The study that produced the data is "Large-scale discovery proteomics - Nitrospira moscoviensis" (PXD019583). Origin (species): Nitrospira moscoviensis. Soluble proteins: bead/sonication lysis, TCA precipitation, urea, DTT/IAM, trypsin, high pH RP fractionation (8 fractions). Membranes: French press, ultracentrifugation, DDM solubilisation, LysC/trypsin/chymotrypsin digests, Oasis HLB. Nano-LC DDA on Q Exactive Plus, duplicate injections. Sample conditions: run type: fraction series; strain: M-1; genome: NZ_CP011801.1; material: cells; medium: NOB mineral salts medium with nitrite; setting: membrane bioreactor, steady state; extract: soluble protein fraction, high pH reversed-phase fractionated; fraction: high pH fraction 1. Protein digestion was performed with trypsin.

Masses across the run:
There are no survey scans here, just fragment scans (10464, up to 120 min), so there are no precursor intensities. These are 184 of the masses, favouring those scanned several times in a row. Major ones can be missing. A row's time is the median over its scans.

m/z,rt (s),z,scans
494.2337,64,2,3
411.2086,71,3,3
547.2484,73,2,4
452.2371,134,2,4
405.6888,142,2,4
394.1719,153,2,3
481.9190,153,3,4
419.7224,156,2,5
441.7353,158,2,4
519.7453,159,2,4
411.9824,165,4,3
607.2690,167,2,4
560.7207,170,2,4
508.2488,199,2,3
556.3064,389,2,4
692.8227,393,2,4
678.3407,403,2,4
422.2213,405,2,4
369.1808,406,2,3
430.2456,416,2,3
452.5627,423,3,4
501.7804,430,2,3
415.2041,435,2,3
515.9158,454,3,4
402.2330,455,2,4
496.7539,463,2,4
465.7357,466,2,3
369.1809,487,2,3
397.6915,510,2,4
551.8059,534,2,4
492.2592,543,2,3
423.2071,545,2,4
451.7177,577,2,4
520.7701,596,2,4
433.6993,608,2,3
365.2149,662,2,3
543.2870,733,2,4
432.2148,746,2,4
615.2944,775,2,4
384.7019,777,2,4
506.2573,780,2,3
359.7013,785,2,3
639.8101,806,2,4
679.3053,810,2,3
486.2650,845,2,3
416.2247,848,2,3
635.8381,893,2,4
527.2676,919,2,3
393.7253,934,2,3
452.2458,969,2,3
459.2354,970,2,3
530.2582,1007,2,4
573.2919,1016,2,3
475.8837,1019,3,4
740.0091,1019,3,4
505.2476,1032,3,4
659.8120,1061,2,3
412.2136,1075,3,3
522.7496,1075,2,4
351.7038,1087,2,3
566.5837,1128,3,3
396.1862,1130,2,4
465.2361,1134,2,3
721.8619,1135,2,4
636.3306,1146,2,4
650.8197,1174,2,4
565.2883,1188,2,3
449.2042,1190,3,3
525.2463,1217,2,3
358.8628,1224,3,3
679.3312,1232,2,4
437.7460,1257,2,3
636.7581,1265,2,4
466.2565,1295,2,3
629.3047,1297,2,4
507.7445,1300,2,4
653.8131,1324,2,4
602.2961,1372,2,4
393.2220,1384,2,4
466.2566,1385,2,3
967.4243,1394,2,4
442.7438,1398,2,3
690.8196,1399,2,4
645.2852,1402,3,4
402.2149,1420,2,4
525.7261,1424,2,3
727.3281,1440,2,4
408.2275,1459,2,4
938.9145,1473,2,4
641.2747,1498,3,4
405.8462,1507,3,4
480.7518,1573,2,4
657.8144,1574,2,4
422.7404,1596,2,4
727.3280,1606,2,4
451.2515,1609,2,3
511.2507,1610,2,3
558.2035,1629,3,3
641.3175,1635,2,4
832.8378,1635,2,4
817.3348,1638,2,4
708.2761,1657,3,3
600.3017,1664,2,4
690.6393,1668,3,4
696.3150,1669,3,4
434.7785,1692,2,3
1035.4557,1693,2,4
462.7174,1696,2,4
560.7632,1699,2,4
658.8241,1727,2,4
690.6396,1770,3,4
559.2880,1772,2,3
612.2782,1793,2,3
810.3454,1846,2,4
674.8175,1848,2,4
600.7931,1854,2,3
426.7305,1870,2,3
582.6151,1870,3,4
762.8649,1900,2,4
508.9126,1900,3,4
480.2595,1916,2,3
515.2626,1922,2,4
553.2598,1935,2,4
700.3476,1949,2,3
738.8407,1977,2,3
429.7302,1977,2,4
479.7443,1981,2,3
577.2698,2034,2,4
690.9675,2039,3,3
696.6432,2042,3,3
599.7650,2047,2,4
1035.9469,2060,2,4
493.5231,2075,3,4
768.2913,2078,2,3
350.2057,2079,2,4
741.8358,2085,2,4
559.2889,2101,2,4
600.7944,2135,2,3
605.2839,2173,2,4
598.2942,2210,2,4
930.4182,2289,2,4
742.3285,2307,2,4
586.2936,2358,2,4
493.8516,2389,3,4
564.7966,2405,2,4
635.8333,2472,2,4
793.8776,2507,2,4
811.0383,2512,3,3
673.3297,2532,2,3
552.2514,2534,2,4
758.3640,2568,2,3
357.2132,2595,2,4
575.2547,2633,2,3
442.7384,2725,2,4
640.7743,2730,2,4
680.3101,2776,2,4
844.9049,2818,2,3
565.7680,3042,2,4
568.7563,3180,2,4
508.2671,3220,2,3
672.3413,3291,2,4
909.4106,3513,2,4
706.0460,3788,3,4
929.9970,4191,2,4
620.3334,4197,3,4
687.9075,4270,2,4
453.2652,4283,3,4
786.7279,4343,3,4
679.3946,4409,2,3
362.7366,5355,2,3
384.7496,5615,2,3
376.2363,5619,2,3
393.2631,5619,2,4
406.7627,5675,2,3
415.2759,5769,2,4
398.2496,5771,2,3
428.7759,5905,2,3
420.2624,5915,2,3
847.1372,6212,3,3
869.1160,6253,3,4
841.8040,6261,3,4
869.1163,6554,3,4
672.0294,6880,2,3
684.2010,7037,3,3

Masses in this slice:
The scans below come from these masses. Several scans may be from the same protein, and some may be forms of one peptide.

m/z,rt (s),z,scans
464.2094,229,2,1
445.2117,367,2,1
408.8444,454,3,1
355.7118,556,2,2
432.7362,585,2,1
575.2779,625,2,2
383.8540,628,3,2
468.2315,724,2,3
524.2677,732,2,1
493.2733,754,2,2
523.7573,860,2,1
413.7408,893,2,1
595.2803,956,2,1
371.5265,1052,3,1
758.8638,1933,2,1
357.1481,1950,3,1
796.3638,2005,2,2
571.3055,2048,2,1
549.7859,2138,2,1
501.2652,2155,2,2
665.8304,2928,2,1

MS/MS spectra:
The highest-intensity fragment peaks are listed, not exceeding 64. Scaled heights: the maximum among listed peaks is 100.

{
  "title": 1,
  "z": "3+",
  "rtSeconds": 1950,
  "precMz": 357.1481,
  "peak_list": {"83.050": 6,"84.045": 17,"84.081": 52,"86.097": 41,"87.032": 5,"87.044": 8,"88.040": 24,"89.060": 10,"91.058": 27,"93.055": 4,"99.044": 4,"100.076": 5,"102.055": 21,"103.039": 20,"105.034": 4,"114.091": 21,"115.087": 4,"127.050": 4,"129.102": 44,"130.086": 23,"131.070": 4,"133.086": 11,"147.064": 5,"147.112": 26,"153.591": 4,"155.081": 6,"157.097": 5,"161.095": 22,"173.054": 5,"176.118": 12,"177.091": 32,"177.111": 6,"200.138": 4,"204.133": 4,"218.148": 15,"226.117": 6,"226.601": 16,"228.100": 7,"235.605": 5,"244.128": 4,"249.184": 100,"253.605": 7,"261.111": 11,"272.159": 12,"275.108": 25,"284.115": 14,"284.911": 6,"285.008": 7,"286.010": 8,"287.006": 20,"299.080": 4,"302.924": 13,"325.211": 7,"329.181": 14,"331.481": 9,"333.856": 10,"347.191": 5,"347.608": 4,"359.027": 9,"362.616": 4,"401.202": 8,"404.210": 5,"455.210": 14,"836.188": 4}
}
Shortlist: unassigned

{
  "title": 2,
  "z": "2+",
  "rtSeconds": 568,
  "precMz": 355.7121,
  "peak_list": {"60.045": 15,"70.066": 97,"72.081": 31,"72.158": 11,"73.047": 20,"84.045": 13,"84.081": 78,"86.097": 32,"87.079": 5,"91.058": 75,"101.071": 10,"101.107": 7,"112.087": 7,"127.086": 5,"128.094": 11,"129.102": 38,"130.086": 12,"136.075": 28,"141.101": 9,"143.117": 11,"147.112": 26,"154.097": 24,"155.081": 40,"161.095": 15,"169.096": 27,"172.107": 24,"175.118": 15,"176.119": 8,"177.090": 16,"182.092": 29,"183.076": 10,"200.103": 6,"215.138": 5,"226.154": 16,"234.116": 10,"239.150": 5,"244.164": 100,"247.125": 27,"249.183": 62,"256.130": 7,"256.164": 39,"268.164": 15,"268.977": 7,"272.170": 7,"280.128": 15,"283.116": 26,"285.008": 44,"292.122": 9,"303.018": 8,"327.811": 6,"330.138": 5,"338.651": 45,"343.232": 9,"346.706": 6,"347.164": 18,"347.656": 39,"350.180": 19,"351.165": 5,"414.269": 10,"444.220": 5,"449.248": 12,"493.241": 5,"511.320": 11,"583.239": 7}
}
Shortlist:
1. QAPAVPK, probability 0.90
Source protein: DUF177 domain-containing protein (NITMOv2_0654, A0A0K2G832)
Explained peaks: y1+ at 147.112; y2+ at 244.164; y3+ at 343.232; y4+ at 414.269; y5+ at 511.320; y5++ at 256.164; b2+ at 200.103; y1-H2O+ at 129.102; y1-NH3+ at 130.086; y2-H2O+ at 226.154; b2-H2O+ at 182.092; b2-NH3+ at 183.076; b3-NH3+ at 280.128; b4-H2O+ at 350.180; b4-NH3+ at 351.165; b5-H2O+ at 449.248; a1+ at 101.071; a2+ at 172.107; precursor-H2O++ at 346.706; internal PAV at 268.164; Imm-P at 70.066; Imm-V at 72.081; Imm-Q-NH3 at 84.045; Imm-K-NH3 at 84.081; Imm-K at 101.107

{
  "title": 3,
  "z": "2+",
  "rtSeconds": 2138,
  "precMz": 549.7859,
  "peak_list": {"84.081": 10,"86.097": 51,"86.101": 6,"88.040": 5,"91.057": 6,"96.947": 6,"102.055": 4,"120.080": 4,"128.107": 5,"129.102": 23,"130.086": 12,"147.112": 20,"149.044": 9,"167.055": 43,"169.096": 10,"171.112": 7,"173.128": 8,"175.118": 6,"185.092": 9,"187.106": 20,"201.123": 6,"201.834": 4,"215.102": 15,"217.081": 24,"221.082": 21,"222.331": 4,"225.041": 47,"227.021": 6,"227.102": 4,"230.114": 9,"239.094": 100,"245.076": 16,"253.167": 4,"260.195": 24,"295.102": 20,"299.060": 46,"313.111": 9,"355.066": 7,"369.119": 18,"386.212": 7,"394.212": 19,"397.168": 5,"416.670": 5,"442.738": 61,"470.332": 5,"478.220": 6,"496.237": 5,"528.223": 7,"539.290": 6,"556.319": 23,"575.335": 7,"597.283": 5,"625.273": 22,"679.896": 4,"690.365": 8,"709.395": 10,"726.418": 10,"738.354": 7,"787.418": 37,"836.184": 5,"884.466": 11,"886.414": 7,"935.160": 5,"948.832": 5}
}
Shortlist:
1. VDPPDSVEIK, probability 0.99
Source protein: Rieske domain-containing protein (NITMOv2_1647, A0A088N9K0)
Explained peaks: y1+ at 147.112; y2+ at 260.195; y5+ at 575.335; y6+ at 690.365; y7+ at 787.418; y7++ at 394.212; y8+ at 884.466; y8++ at 442.738; b2+ at 215.102; y1-H2O+ at 129.102; y1-NH3+ at 130.086; a2+ at 187.106; internal PPDS at 397.168; internal PPDSV at 496.237; Imm-K-NH3 at 84.081; Imm-L/I at 86.097; Imm-D at 88.040; Imm-E at 102.055

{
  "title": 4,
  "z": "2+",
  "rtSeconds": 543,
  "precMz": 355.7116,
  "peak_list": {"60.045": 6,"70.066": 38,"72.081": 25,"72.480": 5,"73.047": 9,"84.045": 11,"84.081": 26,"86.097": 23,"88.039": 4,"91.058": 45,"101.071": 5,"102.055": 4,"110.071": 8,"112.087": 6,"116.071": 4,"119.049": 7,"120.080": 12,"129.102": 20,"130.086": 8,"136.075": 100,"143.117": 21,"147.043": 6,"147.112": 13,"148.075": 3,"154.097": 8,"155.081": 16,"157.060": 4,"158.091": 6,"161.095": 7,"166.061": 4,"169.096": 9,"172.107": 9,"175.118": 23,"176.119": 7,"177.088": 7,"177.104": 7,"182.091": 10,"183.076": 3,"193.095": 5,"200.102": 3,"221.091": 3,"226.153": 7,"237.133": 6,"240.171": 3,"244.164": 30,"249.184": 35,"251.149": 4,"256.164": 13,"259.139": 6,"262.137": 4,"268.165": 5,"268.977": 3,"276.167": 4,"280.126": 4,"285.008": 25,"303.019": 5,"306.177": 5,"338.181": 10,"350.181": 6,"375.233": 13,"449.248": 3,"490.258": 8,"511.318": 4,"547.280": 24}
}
Same neutral mass and time as scan 2, whose b2+, y2+, y5+ and y5++ are here too. So it is probably the same peptide, though this scan can't settle it alone.
Shortlist: none found

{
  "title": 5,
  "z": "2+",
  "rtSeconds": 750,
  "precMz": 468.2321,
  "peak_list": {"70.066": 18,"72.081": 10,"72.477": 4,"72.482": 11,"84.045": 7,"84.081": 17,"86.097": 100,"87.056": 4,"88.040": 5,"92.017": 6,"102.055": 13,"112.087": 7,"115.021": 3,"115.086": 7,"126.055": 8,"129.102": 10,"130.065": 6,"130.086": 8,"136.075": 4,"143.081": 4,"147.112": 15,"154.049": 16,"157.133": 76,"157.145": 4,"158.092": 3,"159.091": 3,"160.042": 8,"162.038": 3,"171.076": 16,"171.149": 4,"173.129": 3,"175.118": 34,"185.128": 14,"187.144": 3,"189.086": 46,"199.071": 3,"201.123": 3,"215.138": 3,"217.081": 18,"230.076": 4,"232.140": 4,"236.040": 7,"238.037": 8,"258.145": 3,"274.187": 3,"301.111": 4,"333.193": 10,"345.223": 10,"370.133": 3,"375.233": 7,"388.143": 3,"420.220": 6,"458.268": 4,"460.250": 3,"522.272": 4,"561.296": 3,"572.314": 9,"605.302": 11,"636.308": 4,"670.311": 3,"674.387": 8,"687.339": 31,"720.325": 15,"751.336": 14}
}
Shortlist:
1. ALDNM[Oxidation]TVR, probability 0.90
Source protein: Peroxiredoxin (bcp3, A0A0K2GCR5)
Explained peaks: y1+ at 175.118; y2+ at 274.187; y3+ at 375.233; y4+ at 522.272; y5+ at 636.308; y6+ at 751.336; b2+ at 185.128; y1-NH3+ at 158.092; y4-CH4SO+ at 458.268; y5-CH4SO+ at 572.314; y6-CH4SO+ at 687.339; a2+ at 157.133; Imm-V at 72.081; Imm-L/I at 86.097; Imm-N at 87.056; Imm-D at 88.040; Imm-R-NH3 at 112.087

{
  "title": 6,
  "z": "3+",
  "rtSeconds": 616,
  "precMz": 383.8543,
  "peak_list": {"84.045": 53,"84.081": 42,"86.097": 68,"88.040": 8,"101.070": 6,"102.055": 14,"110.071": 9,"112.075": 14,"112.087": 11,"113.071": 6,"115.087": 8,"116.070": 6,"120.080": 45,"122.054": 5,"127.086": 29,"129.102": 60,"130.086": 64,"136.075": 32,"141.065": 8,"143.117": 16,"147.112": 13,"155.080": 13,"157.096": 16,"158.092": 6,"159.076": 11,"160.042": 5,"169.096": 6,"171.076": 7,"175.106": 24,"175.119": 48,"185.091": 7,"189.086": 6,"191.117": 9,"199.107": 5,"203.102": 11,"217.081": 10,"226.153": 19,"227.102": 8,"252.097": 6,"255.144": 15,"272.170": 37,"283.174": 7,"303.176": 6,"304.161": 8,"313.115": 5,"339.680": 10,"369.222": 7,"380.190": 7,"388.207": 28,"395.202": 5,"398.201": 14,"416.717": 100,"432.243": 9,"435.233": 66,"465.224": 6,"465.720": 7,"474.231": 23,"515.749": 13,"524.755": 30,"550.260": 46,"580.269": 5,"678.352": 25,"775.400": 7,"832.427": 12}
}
Shortlist:
1. TTDGPKDYPR, probability 0.99
Source protein: Cytochrome ubiquinol oxidase subunit I (NITMOv2_3643, A0A0K2GGF2)
Explained peaks: y1+ at 175.119; y2+ at 272.170; y3+ at 435.233; y4+ at 550.260; y5+ at 678.352; y5++ at 339.680; y6+ at 775.400; y6++ at 388.207; y7+ at 832.427; y7++ at 416.717; y8++ at 474.231; y9++ at 524.755; b2+ at 203.102; y1-NH3+ at 158.092; y2-NH3+ at 255.144; y8-H2O++ at 465.224; y8-NH3++ at 465.720; y9-H2O++ at 515.749; b2-H2O+ at 185.091; a2+ at 175.106; internal GP-CO at 127.086; internal GP at 155.080; internal TD-CO at 189.086; internal TD at 217.081; internal PK at 226.153; internal GPK at 283.174; internal DGPK at 398.201; Imm-K-NH3 at 84.081; Imm-D at 88.040; Imm-R-NH3 at 112.087; Imm-Y at 136.075

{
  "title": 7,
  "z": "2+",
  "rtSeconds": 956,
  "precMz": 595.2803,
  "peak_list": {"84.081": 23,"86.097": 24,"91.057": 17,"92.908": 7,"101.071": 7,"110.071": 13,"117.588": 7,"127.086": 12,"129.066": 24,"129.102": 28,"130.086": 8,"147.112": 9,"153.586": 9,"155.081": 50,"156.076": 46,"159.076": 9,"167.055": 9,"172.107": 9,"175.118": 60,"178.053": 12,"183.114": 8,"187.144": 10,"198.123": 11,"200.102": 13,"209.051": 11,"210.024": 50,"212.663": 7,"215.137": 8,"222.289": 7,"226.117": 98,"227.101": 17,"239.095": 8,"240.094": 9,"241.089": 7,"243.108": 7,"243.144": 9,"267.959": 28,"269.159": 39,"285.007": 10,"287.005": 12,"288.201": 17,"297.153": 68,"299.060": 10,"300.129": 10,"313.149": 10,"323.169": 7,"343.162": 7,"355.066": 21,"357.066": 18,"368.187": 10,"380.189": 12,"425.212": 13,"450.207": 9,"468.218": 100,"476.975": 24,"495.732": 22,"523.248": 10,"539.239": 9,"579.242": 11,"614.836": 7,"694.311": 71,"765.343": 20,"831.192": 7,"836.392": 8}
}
Shortlist:
1. AGAPGAAPQ[Deamidated]PAGSH, probability 0.98
Source protein: Cytochrome ubiquinol oxidase subunit I (NITMOv2_3643, A0A0K2GGF2)
Explained peaks: y1+ at 156.076; y2+ at 243.108; y3+ at 300.129; y5+ at 468.218; y7+ at 694.311; y8+ at 765.343; y9+ at 836.392; y11++ at 495.732; b2+ at 129.066; b3+ at 200.102; b4+ at 297.153; b6+ at 425.212; y5-H2O+ at 450.207; y6-H2O+ at 579.242; a2+ at 101.071; a3+ at 172.107; a4+ at 269.159; internal GAP at 226.117; internal PAGS at 313.149; internal PGAAPQ[Deamidated] at 523.248; internal PQ[Deamidated]PAGS at 539.239; Imm-H at 110.071

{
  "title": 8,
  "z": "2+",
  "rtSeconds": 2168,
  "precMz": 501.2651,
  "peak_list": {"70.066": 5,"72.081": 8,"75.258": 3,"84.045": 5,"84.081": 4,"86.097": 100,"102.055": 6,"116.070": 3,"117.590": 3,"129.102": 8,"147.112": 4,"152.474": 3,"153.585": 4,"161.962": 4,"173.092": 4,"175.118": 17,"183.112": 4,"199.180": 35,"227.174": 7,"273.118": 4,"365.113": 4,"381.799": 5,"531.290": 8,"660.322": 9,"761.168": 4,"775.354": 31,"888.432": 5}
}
Shortlist:
1. LLDEQLDR, probability 0.99
Source protein: DUF155 domain-containing protein (NITMOv2_4718, A0A0K2GKD1)
Explained peaks: y1+ at 175.118; y4+ at 531.290; y5+ at 660.322; y6+ at 775.354; y7+ at 888.432; b2+ at 227.174; y2-NH3+ at 273.118; a2+ at 199.180; Imm-E-H2O at 84.045; Imm-L/I at 86.097; Imm-E at 102.055

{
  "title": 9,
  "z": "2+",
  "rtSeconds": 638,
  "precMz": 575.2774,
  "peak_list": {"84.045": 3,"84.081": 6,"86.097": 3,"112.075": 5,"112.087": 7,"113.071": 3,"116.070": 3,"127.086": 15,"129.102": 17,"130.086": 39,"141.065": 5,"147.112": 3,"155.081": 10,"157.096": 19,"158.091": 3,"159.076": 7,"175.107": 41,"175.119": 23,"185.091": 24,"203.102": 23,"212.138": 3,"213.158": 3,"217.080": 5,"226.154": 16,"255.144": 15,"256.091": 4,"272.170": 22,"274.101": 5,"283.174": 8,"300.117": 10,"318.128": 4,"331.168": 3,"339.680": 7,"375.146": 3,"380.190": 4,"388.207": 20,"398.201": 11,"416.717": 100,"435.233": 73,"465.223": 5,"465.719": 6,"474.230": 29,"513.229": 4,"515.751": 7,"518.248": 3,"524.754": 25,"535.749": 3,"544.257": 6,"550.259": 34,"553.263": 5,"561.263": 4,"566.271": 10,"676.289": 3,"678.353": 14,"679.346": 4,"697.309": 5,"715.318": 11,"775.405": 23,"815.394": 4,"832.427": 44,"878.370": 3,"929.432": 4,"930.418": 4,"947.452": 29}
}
Same neutral mass as scan 6, at another charge and at about the same time. Shared peaks include that scan's y5+, y5++, y6+, y6++, y7+, y7++, y8++ and y9++.
Shortlist:
1. TTDGPKDYPR, probability 0.99
Source protein: Cytochrome ubiquinol oxidase subunit I (NITMOv2_3643, A0A0K2GGF2)
Explained peaks: y1+ at 175.119; y2+ at 272.170; y3+ at 435.233; y4+ at 550.259; y5+ at 678.353; y5++ at 339.680; y6+ at 775.405; y6++ at 388.207; y7+ at 832.427; y7++ at 416.717; y8+ at 947.452; y8++ at 474.230; y9++ at 524.754; b2+ at 203.102; b3+ at 318.128; b4+ at 375.146; b7+ at 715.318; y1-NH3+ at 158.091; y2-NH3+ at 255.144; y5-NH3++ at 331.168; y7-NH3+ at 815.394; y8-NH3+ at 930.418; y8-H2O++ at 465.223; y8-NH3++ at 465.719; y9-H2O++ at 515.751; b2-H2O+ at 185.091; b3-H2O+ at 300.117; b7-H2O+ at 697.309; a2+ at 175.107; precursor-H2O++ at 566.271; internal GP-CO at 127.086; internal GP at 155.081; internal TD at 217.080; internal PK at 226.154; internal TDG-H2O at 256.091; internal TDG at 274.101; internal GPK at 283.174; internal DGPK at 398.201; Imm-K-NH3 at 84.081; Imm-R-NH3 at 112.087

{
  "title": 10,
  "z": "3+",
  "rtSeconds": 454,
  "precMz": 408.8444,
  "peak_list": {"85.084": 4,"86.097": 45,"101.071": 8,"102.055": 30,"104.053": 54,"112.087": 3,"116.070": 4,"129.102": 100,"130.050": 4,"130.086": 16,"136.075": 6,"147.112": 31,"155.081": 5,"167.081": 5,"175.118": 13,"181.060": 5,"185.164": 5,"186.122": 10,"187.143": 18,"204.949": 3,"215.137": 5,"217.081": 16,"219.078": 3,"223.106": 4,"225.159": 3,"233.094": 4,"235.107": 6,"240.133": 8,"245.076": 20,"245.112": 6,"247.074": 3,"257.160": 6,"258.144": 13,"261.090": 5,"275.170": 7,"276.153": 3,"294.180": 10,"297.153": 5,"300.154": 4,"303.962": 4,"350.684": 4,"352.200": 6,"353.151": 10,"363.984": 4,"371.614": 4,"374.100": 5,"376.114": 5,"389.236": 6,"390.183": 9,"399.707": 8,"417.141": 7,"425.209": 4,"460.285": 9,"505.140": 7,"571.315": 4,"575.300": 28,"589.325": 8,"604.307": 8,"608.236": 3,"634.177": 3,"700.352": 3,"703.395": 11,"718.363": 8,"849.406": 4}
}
Shortlist:
1. MDEMEEGKQK, probability 0.99
Source protein: Uncharacterized protein (NITMOv2_1318, A0A0K2G9U9)
Explained peaks: y1+ at 147.112; y2+ at 275.170; y4+ at 460.285; y5+ at 589.325; y6+ at 718.363; y7+ at 849.406; y7++ at 425.209; b2+ at 247.074; b3+ at 376.114; y1-H2O+ at 129.102; y1-NH3+ at 130.086; y2-H2O+ at 257.160; y2-NH3+ at 258.144; y5-H2O+ at 571.315; y6-H2O+ at 700.352; y6-H2O++ at 350.684; a2+ at 219.078; Imm-Q at 101.071; Imm-E at 102.055; Imm-M at 104.053

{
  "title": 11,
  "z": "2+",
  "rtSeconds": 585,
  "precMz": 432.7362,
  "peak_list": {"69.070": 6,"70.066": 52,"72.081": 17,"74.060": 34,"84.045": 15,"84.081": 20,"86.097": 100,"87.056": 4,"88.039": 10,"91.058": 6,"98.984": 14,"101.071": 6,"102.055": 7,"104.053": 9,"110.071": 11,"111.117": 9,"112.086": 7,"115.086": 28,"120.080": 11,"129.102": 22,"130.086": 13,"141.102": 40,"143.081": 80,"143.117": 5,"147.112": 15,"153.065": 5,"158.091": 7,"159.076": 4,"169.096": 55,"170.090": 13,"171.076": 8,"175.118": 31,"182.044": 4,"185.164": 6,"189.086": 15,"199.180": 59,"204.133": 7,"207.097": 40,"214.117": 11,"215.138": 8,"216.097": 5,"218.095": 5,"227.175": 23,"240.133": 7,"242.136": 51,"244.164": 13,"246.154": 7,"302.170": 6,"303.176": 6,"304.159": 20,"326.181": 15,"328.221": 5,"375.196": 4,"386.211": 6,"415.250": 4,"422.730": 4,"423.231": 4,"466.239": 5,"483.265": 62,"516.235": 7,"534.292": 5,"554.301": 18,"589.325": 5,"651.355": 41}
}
Shortlist:
1. AAAPAPGGPR, probability 0.99
Source protein: Lipoprotein (NITMOv2_4015, A0A0K2GHT1)
Explained peaks: y1+ at 175.118; y4+ at 386.211; y5+ at 483.265; y5++ at 242.136; y6+ at 554.301; y7+ at 651.355; y7++ at 326.181; b2+ at 143.081; b3+ at 214.117; y1-NH3+ at 158.091; y5-NH3+ at 466.239; a2+ at 115.086; internal AAP at 240.133; Imm-P at 70.066; Imm-R-NH3 at 112.086

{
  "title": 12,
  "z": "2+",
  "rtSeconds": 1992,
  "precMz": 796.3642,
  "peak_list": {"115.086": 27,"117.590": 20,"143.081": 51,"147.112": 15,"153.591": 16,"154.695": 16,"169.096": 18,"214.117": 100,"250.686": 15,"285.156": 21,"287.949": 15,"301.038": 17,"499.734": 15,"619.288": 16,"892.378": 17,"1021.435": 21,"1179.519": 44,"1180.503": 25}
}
Shortlist:
1. AAAAQSAEEQDELMK, probability 0.90
Source protein: Putative transmembrane signal transduction receptor and sigma-54 dependent response regulator (NITMOv2_0792, A0A0K2G9E2)
Explained peaks: y1+ at 147.112; y8+ at 1021.435; y10+ at 1179.519; b2+ at 143.081; b3+ at 214.117; b4+ at 285.156; a2+ at 115.086

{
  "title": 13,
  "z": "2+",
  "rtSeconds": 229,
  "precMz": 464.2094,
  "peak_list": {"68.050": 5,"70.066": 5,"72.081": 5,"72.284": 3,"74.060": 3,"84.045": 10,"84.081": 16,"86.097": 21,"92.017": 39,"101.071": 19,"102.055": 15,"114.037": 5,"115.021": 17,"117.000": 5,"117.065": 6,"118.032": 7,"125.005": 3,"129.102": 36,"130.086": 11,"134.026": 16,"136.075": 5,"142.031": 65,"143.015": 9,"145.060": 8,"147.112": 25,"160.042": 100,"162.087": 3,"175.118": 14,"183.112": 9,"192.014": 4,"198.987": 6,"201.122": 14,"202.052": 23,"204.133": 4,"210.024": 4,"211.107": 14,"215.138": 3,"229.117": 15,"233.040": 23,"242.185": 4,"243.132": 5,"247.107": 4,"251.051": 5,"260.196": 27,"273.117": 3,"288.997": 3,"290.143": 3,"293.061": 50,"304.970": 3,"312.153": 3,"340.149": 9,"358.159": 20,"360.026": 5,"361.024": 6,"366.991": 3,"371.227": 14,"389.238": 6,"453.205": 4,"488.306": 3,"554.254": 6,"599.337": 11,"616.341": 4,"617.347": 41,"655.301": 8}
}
Shortlist:
1. SGQTTYDR, probability 0.90
Source protein: Alpha-1,4-glucan:maltose-1-phosphate maltosyltransferase (glgE, A0A0K2GI06)
Explained peaks: y1+ at 175.118; y2+ at 290.143; y3+ at 453.205; y4+ at 554.254; y5+ at 655.301; b2+ at 145.060; b3+ at 273.117; a2+ at 117.065; Imm-T at 74.060; Imm-Q-NH3 at 84.045; Imm-Q at 101.071; Imm-Y at 136.075

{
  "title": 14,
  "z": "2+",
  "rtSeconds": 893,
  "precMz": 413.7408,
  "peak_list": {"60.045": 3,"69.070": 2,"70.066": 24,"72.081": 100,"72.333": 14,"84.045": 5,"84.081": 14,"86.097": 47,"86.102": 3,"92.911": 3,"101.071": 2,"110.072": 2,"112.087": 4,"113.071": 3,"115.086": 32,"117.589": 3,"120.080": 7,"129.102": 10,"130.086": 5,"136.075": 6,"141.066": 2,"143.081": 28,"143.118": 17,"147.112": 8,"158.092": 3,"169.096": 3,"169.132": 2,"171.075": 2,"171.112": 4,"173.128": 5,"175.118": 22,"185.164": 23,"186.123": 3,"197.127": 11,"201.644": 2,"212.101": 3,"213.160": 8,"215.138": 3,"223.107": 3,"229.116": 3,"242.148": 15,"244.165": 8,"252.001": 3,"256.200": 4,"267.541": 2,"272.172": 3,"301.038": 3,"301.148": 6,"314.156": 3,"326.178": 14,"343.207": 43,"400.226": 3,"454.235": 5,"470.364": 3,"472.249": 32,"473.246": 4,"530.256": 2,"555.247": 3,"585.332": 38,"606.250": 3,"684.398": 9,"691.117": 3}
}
Shortlist:
1. AAVIEPAR, probability 0.99
Source protein: Putative transmembrane signal transduction receptor and sigma-54 dependent response regulator (NITMOv2_0792, A0A0K2G9E2)
Explained peaks: y1+ at 175.118; y3+ at 343.207; y4+ at 472.249; y5+ at 585.332; y6+ at 684.398; b2+ at 143.081; b3+ at 242.148; y1-NH3+ at 158.092; y3-NH3+ at 326.178; y4-H2O+ at 454.235; a2+ at 115.086; internal AV-CO at 143.118; internal PA at 169.096; internal AV at 171.112; internal VI-CO at 185.164; internal VI at 213.160; Imm-P at 70.066; Imm-V at 72.081; Imm-E-H2O at 84.045; Imm-L/I at 86.097; Imm-R-NH3 at 112.087

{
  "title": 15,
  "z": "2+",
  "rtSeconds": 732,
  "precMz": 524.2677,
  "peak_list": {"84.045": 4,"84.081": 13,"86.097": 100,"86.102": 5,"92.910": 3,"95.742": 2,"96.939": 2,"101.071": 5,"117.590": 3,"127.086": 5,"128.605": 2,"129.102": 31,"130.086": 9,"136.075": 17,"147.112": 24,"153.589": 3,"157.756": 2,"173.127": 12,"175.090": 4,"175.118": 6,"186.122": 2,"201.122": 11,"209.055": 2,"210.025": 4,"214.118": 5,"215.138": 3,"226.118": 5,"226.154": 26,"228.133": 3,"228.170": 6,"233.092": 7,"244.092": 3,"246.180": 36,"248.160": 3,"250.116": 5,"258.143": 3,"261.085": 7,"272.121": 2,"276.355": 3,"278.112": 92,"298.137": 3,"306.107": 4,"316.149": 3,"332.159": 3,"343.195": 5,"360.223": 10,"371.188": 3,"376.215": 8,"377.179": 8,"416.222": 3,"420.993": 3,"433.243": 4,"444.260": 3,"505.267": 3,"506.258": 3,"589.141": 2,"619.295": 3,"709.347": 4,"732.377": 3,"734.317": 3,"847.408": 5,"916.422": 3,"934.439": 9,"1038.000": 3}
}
Shortlist:
1. ISDINETQK, probability 0.99
Source protein: Peroxiredoxin (bcp3, A0A0K2GCR5)
Explained peaks: y1+ at 147.112; y3+ at 376.215; y4+ at 505.267; y5+ at 619.295; y6+ at 732.377; y7+ at 847.408; y8+ at 934.439; b2+ at 201.122; b3+ at 316.149; y1-H2O+ at 129.102; y1-NH3+ at 130.086; y2-NH3+ at 258.143; y8-H2O+ at 916.422; b3-H2O+ at 298.137; a2+ at 173.127; Imm-E-H2O at 84.045; Imm-K-NH3 at 84.081; Imm-L/I at 86.097; Imm-Q at 101.071

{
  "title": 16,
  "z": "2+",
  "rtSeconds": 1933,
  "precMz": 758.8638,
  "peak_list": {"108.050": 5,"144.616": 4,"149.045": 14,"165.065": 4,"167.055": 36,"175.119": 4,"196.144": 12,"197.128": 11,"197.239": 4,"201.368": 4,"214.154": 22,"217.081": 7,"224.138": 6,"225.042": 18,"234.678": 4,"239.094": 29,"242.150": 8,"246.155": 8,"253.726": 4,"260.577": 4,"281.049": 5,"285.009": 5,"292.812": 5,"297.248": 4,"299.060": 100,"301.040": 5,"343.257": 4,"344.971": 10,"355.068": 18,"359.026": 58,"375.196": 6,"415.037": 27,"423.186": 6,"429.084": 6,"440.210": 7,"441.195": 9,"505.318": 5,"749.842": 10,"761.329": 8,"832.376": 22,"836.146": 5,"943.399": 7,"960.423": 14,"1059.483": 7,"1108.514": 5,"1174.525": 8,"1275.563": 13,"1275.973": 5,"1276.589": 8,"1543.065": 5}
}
Shortlist:
1. QLTDVQAQEEEAR, probability 0.99
Source protein: Putative transmembrane signal transduction receptor and sigma-54 dependent response regulator (NITMOv2_0792, A0A0K2G9E2)
Explained peaks: y1+ at 175.119; y2+ at 246.155; y3+ at 375.196; y6+ at 761.329; y7+ at 832.376; y8+ at 960.423; y9+ at 1059.483; y10+ at 1174.525; y11+ at 1275.563; b2+ at 242.150; y8-NH3+ at 943.399; b2-H2O+ at 224.138; b4-H2O+ at 440.210; b4-NH3+ at 441.195; a2+ at 214.154; precursor-H2O++ at 749.842

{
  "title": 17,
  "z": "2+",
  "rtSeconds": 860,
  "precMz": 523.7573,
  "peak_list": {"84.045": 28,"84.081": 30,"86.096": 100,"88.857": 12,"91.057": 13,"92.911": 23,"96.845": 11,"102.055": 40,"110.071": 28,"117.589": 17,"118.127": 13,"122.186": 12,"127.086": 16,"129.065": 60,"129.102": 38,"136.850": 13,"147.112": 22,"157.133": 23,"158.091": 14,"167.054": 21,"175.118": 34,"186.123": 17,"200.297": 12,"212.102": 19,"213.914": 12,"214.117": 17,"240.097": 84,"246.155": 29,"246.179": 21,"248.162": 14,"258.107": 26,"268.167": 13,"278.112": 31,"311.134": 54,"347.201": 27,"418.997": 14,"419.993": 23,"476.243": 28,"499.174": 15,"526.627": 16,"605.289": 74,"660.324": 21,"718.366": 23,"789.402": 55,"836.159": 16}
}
Shortlist:
1. EQAIEETAR, probability 0.99
Source protein: D-glycero-beta-D-manno-heptose 1-phosphate adenylyltransferase (rfaEb, A0A0K2GK64)
Explained peaks: y1+ at 175.118; y2+ at 246.155; y3+ at 347.201; y4+ at 476.243; y5+ at 605.289; y6+ at 718.366; y7+ at 789.402; b2+ at 258.107; y1-NH3+ at 158.091; b2-H2O+ at 240.097; b3-H2O+ at 311.134; a1+ at 102.055; Imm-E-H2O at 84.045; Imm-L/I at 86.096

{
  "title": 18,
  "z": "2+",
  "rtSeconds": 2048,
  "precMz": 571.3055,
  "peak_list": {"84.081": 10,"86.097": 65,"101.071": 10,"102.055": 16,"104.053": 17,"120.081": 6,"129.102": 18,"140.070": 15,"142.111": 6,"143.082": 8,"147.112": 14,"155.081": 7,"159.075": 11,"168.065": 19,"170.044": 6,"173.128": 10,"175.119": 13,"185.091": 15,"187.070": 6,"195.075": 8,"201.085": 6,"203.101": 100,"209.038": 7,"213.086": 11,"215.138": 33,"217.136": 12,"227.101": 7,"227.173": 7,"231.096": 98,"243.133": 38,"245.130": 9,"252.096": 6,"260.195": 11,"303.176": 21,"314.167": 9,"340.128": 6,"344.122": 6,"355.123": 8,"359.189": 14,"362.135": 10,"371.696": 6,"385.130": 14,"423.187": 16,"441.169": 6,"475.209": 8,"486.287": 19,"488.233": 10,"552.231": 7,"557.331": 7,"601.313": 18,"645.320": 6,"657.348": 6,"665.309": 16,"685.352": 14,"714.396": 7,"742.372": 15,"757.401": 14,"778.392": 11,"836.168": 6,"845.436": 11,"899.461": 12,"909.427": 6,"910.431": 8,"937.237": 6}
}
Shortlist:
1. LEAAAEAPEIK, probability 0.90
Source protein: CYTH and CHAD domain-containing protein (NITMOv2_4734, A0A0K2GJH4)
Explained peaks: y1+ at 147.112; y2+ at 260.195; y4+ at 486.287; y5+ at 557.331; y7+ at 757.401; y9+ at 899.461; b2+ at 243.133; b3+ at 314.167; y1-H2O+ at 129.102; a2+ at 215.138; Imm-K-NH3 at 84.081; Imm-L/I at 86.097; Imm-E at 102.055
Further peaks fit a co-eluting peptide: TEMILEM[Oxidation]EK (2+, m/z 570.27): b2+ at 231.096; b3+ at 362.135; y3+ at 423.187; y4+ at 552.231; y5+ at 665.309; y6+ at 778.392

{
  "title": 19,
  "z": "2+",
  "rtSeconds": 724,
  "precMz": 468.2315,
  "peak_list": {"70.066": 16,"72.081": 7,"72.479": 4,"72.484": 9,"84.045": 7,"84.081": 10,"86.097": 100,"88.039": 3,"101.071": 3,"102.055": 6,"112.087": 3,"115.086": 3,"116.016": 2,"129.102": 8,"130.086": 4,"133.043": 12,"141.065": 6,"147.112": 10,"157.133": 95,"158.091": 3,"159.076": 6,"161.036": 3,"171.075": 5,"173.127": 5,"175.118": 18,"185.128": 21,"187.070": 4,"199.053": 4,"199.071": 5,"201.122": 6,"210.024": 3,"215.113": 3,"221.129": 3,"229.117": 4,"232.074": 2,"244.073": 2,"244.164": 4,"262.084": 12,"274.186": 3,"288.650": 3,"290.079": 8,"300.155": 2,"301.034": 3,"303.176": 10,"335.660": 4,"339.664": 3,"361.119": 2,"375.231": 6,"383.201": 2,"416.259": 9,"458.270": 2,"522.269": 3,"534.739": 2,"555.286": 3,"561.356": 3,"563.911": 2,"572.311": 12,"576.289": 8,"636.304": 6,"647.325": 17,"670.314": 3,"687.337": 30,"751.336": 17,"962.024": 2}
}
The same precursor as scan 5 and at about the same time. The peaks in common include that scan's b2+, y1+, y2+, y3+, y4+, y5+ and y6+.
Shortlist:
1. ALDNM[Oxidation]TVR, probability 0.99
Source protein: Peroxiredoxin (bcp3, A0A0K2GCR5)
Explained peaks: y1+ at 175.118; y2+ at 274.186; y3+ at 375.231; y4+ at 522.269; y5+ at 636.304; y6+ at 751.336; b2+ at 185.128; b3+ at 300.155; y1-NH3+ at 158.091; y4-CH4SO+ at 458.270; y5-CH4SO+ at 572.311; y6-CH4SO+ at 687.337; a2+ at 157.133; internal TV-CO at 173.127; internal TV at 201.122; internal LD at 229.117; internal NM[Oxidation] at 262.084; Imm-V at 72.081; Imm-L/I at 86.097; Imm-D at 88.039; Imm-R-NH3 at 112.087

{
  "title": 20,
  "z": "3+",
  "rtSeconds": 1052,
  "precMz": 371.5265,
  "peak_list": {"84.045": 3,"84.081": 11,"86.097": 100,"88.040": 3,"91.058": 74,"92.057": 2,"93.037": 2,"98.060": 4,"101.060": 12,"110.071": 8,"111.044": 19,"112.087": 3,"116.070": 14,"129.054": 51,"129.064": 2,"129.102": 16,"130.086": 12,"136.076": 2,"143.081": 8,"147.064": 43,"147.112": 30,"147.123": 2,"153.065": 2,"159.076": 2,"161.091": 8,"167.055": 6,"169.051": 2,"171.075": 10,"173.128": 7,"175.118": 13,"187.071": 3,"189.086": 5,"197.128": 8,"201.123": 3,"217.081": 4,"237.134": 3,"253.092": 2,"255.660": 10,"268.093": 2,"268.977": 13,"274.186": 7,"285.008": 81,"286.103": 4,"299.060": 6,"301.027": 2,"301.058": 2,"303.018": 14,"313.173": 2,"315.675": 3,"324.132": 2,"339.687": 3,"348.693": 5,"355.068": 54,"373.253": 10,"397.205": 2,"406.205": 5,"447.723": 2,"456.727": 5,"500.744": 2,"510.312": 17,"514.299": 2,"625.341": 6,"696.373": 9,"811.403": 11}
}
Shortlist:
1. ISTDADHVVR, probability 0.99
Source protein: Putative transmembrane signal transduction receptor and sigma-54 dependent response regulator (NITMOv2_0792, A0A0K2G9E2)
Explained peaks: y1+ at 175.118; y2+ at 274.186; y3+ at 373.253; y4+ at 510.312; y4++ at 255.660; y5+ at 625.341; y5++ at 313.173; y6+ at 696.373; y6++ at 348.693; y7+ at 811.403; y7++ at 406.205; y8++ at 456.727; b2+ at 201.123; y6-H2O++ at 339.687; y8-H2O++ at 447.723; a2+ at 173.128; internal ADH at 324.132; Imm-L/I at 86.097; Imm-D at 88.040; Imm-H at 110.071; Imm-R-NH3 at 112.087

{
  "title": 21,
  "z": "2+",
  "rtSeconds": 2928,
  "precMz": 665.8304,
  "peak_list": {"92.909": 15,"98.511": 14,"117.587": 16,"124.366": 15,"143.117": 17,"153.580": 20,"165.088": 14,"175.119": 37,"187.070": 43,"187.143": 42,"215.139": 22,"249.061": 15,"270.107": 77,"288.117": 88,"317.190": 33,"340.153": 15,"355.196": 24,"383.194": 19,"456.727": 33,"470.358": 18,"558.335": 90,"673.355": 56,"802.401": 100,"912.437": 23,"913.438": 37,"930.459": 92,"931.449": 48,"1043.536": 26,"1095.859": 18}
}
Shortlist:
1. ADTLQEDLQAAR, probability 0.99
Source protein: Putative transmembrane signal transduction receptor and sigma-54 dependent response regulator (NITMOv2_0792, A0A0K2G9E2)
Explained peaks: y1+ at 175.119; y3+ at 317.190; y5+ at 558.335; y6+ at 673.355; y7+ at 802.401; y8+ at 930.459; y9+ at 1043.536; b2+ at 187.070; b3+ at 288.117; y8-H2O+ at 912.437; y8-NH3+ at 913.438; y8-H2O++ at 456.727; b3-H2O+ at 270.107; b4-H2O+ at 383.194; internal TL-CO at 187.143; internal TL at 215.139

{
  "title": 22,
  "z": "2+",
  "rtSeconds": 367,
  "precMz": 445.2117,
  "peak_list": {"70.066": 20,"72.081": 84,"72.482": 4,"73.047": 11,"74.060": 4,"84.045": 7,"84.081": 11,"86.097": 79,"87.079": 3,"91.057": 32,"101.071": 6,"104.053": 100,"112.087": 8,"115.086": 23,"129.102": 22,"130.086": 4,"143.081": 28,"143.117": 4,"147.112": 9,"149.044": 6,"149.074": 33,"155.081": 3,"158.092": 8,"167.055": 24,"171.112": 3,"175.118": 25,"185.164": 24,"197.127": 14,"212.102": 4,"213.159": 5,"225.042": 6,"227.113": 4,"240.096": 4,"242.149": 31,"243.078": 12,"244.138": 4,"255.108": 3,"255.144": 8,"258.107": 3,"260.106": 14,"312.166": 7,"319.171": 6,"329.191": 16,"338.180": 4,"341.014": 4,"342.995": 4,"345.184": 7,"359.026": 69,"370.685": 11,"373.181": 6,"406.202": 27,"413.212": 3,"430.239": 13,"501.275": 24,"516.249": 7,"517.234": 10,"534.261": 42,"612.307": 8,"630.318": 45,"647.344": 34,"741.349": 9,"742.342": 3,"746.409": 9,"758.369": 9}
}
Shortlist:
1. MQEATGPR, probability 0.99
Source protein: Alpha-1,4-glucan:maltose-1-phosphate maltosyltransferase (glgE, A0A0K2GI06)
Explained peaks: y1+ at 175.118; y3+ at 329.191; y4+ at 430.239; y5+ at 501.275; y6+ at 630.318; y7+ at 758.369; b2+ at 260.106; y1-NH3+ at 158.092; y2-NH3+ at 255.144; y3-NH3+ at 312.166; y4-NH3+ at 413.212; y6-H2O+ at 612.307; y7-NH3+ at 741.349; y7-H2O++ at 370.685; b2-NH3+ at 243.078; Imm-P at 70.066; Imm-T at 74.060; Imm-E-H2O at 84.045; Imm-Q at 101.071; Imm-M at 104.053; Imm-R-NH3 at 112.087
Further peaks fit a co-eluting peptide: AAVIQSGSR (2+, m/z 444.75): b2+ at 143.081; b3+ at 242.149; y3+ at 319.171; y4+ at 406.202; y5+ at 534.261; y6+ at 647.344; y7+ at 746.409

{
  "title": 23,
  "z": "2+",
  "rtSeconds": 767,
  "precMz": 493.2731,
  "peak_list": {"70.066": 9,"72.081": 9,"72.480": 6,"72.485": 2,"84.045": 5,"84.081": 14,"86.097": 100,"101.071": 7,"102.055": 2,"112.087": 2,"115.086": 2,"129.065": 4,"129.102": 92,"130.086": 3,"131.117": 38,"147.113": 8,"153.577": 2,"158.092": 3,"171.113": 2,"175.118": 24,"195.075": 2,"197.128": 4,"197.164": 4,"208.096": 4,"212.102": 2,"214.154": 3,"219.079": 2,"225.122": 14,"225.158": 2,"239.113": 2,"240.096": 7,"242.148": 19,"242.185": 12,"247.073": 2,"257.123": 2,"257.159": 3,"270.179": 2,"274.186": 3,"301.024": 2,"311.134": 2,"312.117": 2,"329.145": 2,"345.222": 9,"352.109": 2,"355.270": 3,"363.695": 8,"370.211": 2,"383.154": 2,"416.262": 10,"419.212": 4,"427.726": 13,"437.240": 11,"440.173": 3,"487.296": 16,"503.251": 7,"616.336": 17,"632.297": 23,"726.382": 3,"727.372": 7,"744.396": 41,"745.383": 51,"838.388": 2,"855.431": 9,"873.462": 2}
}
Shortlist:
1. LQQEAAAVR, probability 0.99
Source protein: Putative transmembrane signal transduction receptor and sigma-54 dependent response regulator (NITMOv2_0792, A0A0K2G9E2)
Explained peaks: y1+ at 175.118; y2+ at 274.186; y3+ at 345.222; y4+ at 416.262; y5+ at 487.296; y6+ at 616.336; y7+ at 744.396; b2+ at 242.148; y1-NH3+ at 158.092; y2-NH3+ at 257.159; y7-H2O+ at 726.382; y7-NH3+ at 727.372; y7-H2O++ at 363.695; y8-NH3+ at 855.431; y8-H2O++ at 427.726; b2-NH3+ at 225.122; a2+ at 214.154; internal AV at 171.113; internal QQ at 257.123; internal QEA-H2O at 311.134; internal QEA at 329.145; Imm-V at 72.081; Imm-E-H2O at 84.045; Imm-L/I at 86.097; Imm-Q at 101.071; Imm-E at 102.055; Imm-R-NH3 at 112.087

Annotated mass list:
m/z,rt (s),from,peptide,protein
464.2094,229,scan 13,SGQTTYDR,glgE
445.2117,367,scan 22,MQEATGPR,glgE
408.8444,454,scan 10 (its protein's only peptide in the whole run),MDEMEEGKQK,Uncharacterized protein (A0A0K2G9U9) (rests on one peptide)
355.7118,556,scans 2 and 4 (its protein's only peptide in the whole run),QAPAVPK,DUF177 domain-containing protein (A0A0K2G832) (rests on one peptide)
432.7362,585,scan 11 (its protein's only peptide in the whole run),AAAPAPGGPR,Lipoprotein (A0A0K2GHT1) (rests on one peptide)
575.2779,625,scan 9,TTDGPKDYPR,Cytochrome ubiquinol oxidase subunit I (A0A0K2GGF2)
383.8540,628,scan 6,TTDGPKDYPR,Cytochrome ubiquinol oxidase subunit I (A0A0K2GGF2)
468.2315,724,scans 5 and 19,ALDNM[Oxidation]TVR,bcp3
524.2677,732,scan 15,ISDINETQK,bcp3
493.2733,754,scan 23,LQQEAAAVR,Putative transmembrane signal transduction receptor and sigma-54 dependent response regulator (A0A0K2G9E2)
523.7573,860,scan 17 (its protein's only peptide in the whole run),EQAIEETAR,rfaEb (rests on one peptide)
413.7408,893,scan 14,AAVIEPAR,Putative transmembrane signal transduction receptor and sigma-54 dependent response regulator (A0A0K2G9E2)
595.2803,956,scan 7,AGAPGAAPQ[Deamidated]PAGSH,Cytochrome ubiquinol oxidase subunit I (A0A0K2GGF2)
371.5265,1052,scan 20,ISTDADHVVR,Putative transmembrane signal transduction receptor and sigma-54 dependent response regulator (A0A0K2G9E2)
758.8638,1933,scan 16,QLTDVQAQEEEAR,Putative transmembrane signal transduction receptor and sigma-54 dependent response regulator (A0A0K2G9E2)
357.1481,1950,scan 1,not assigned,-
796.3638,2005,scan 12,AAAAQSAEEQDELMK,Putative transmembrane signal transduction receptor and sigma-54 dependent response regulator (A0A0K2G9E2)
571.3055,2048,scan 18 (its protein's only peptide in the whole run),LEAAAEAPEIK,CYTH and CHAD domain-containing protein (A0A0K2GJH4) (rests on one peptide)
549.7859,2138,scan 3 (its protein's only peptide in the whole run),VDPPDSVEIK,Rieske domain-containing protein (A0A088N9K0) (rests on one peptide)
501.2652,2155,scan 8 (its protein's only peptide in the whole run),LLDEQLDR,DUF155 domain-containing protein (A0A0K2GKD1) (rests on one peptide)
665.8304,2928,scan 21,ADTLQEDLQAAR,Putative transmembrane signal transduction receptor and sigma-54 dependent response regulator (A0A0K2G9E2)

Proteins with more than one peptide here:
- Scans 5, 15 and 19: 2 peptides of Peroxiredoxin (bcp3, A0A0K2GCR5). These scans cover residues 81-89 and 115-122 of its 211 residues.
- Scans 6, 7 and 9: 2 peptides of Cytochrome ubiquinol oxidase subunit I (NITMOv2_3643, A0A0K2GGF2). These scans cover residues 70-79 and 621-634 of its 634 residues.
- Scans 12, 14, 16, 20, 21 and 23: 6 peptides of Putative transmembrane signal transduction receptor and sigma-54 dependent response regulator (NITMOv2_0792, A0A0K2G9E2). These scans cover residues 138-147, 359-367, 377-403, 411-423 and 438-445 of its 846 residues.
- Scans 13 and 22: 2 peptides of Alpha-1,4-glucan:maltose-1-phosphate maltosyltransferase (glgE, A0A0K2GI06). These scans cover residues 1-8 and 178-185 of its 664 residues.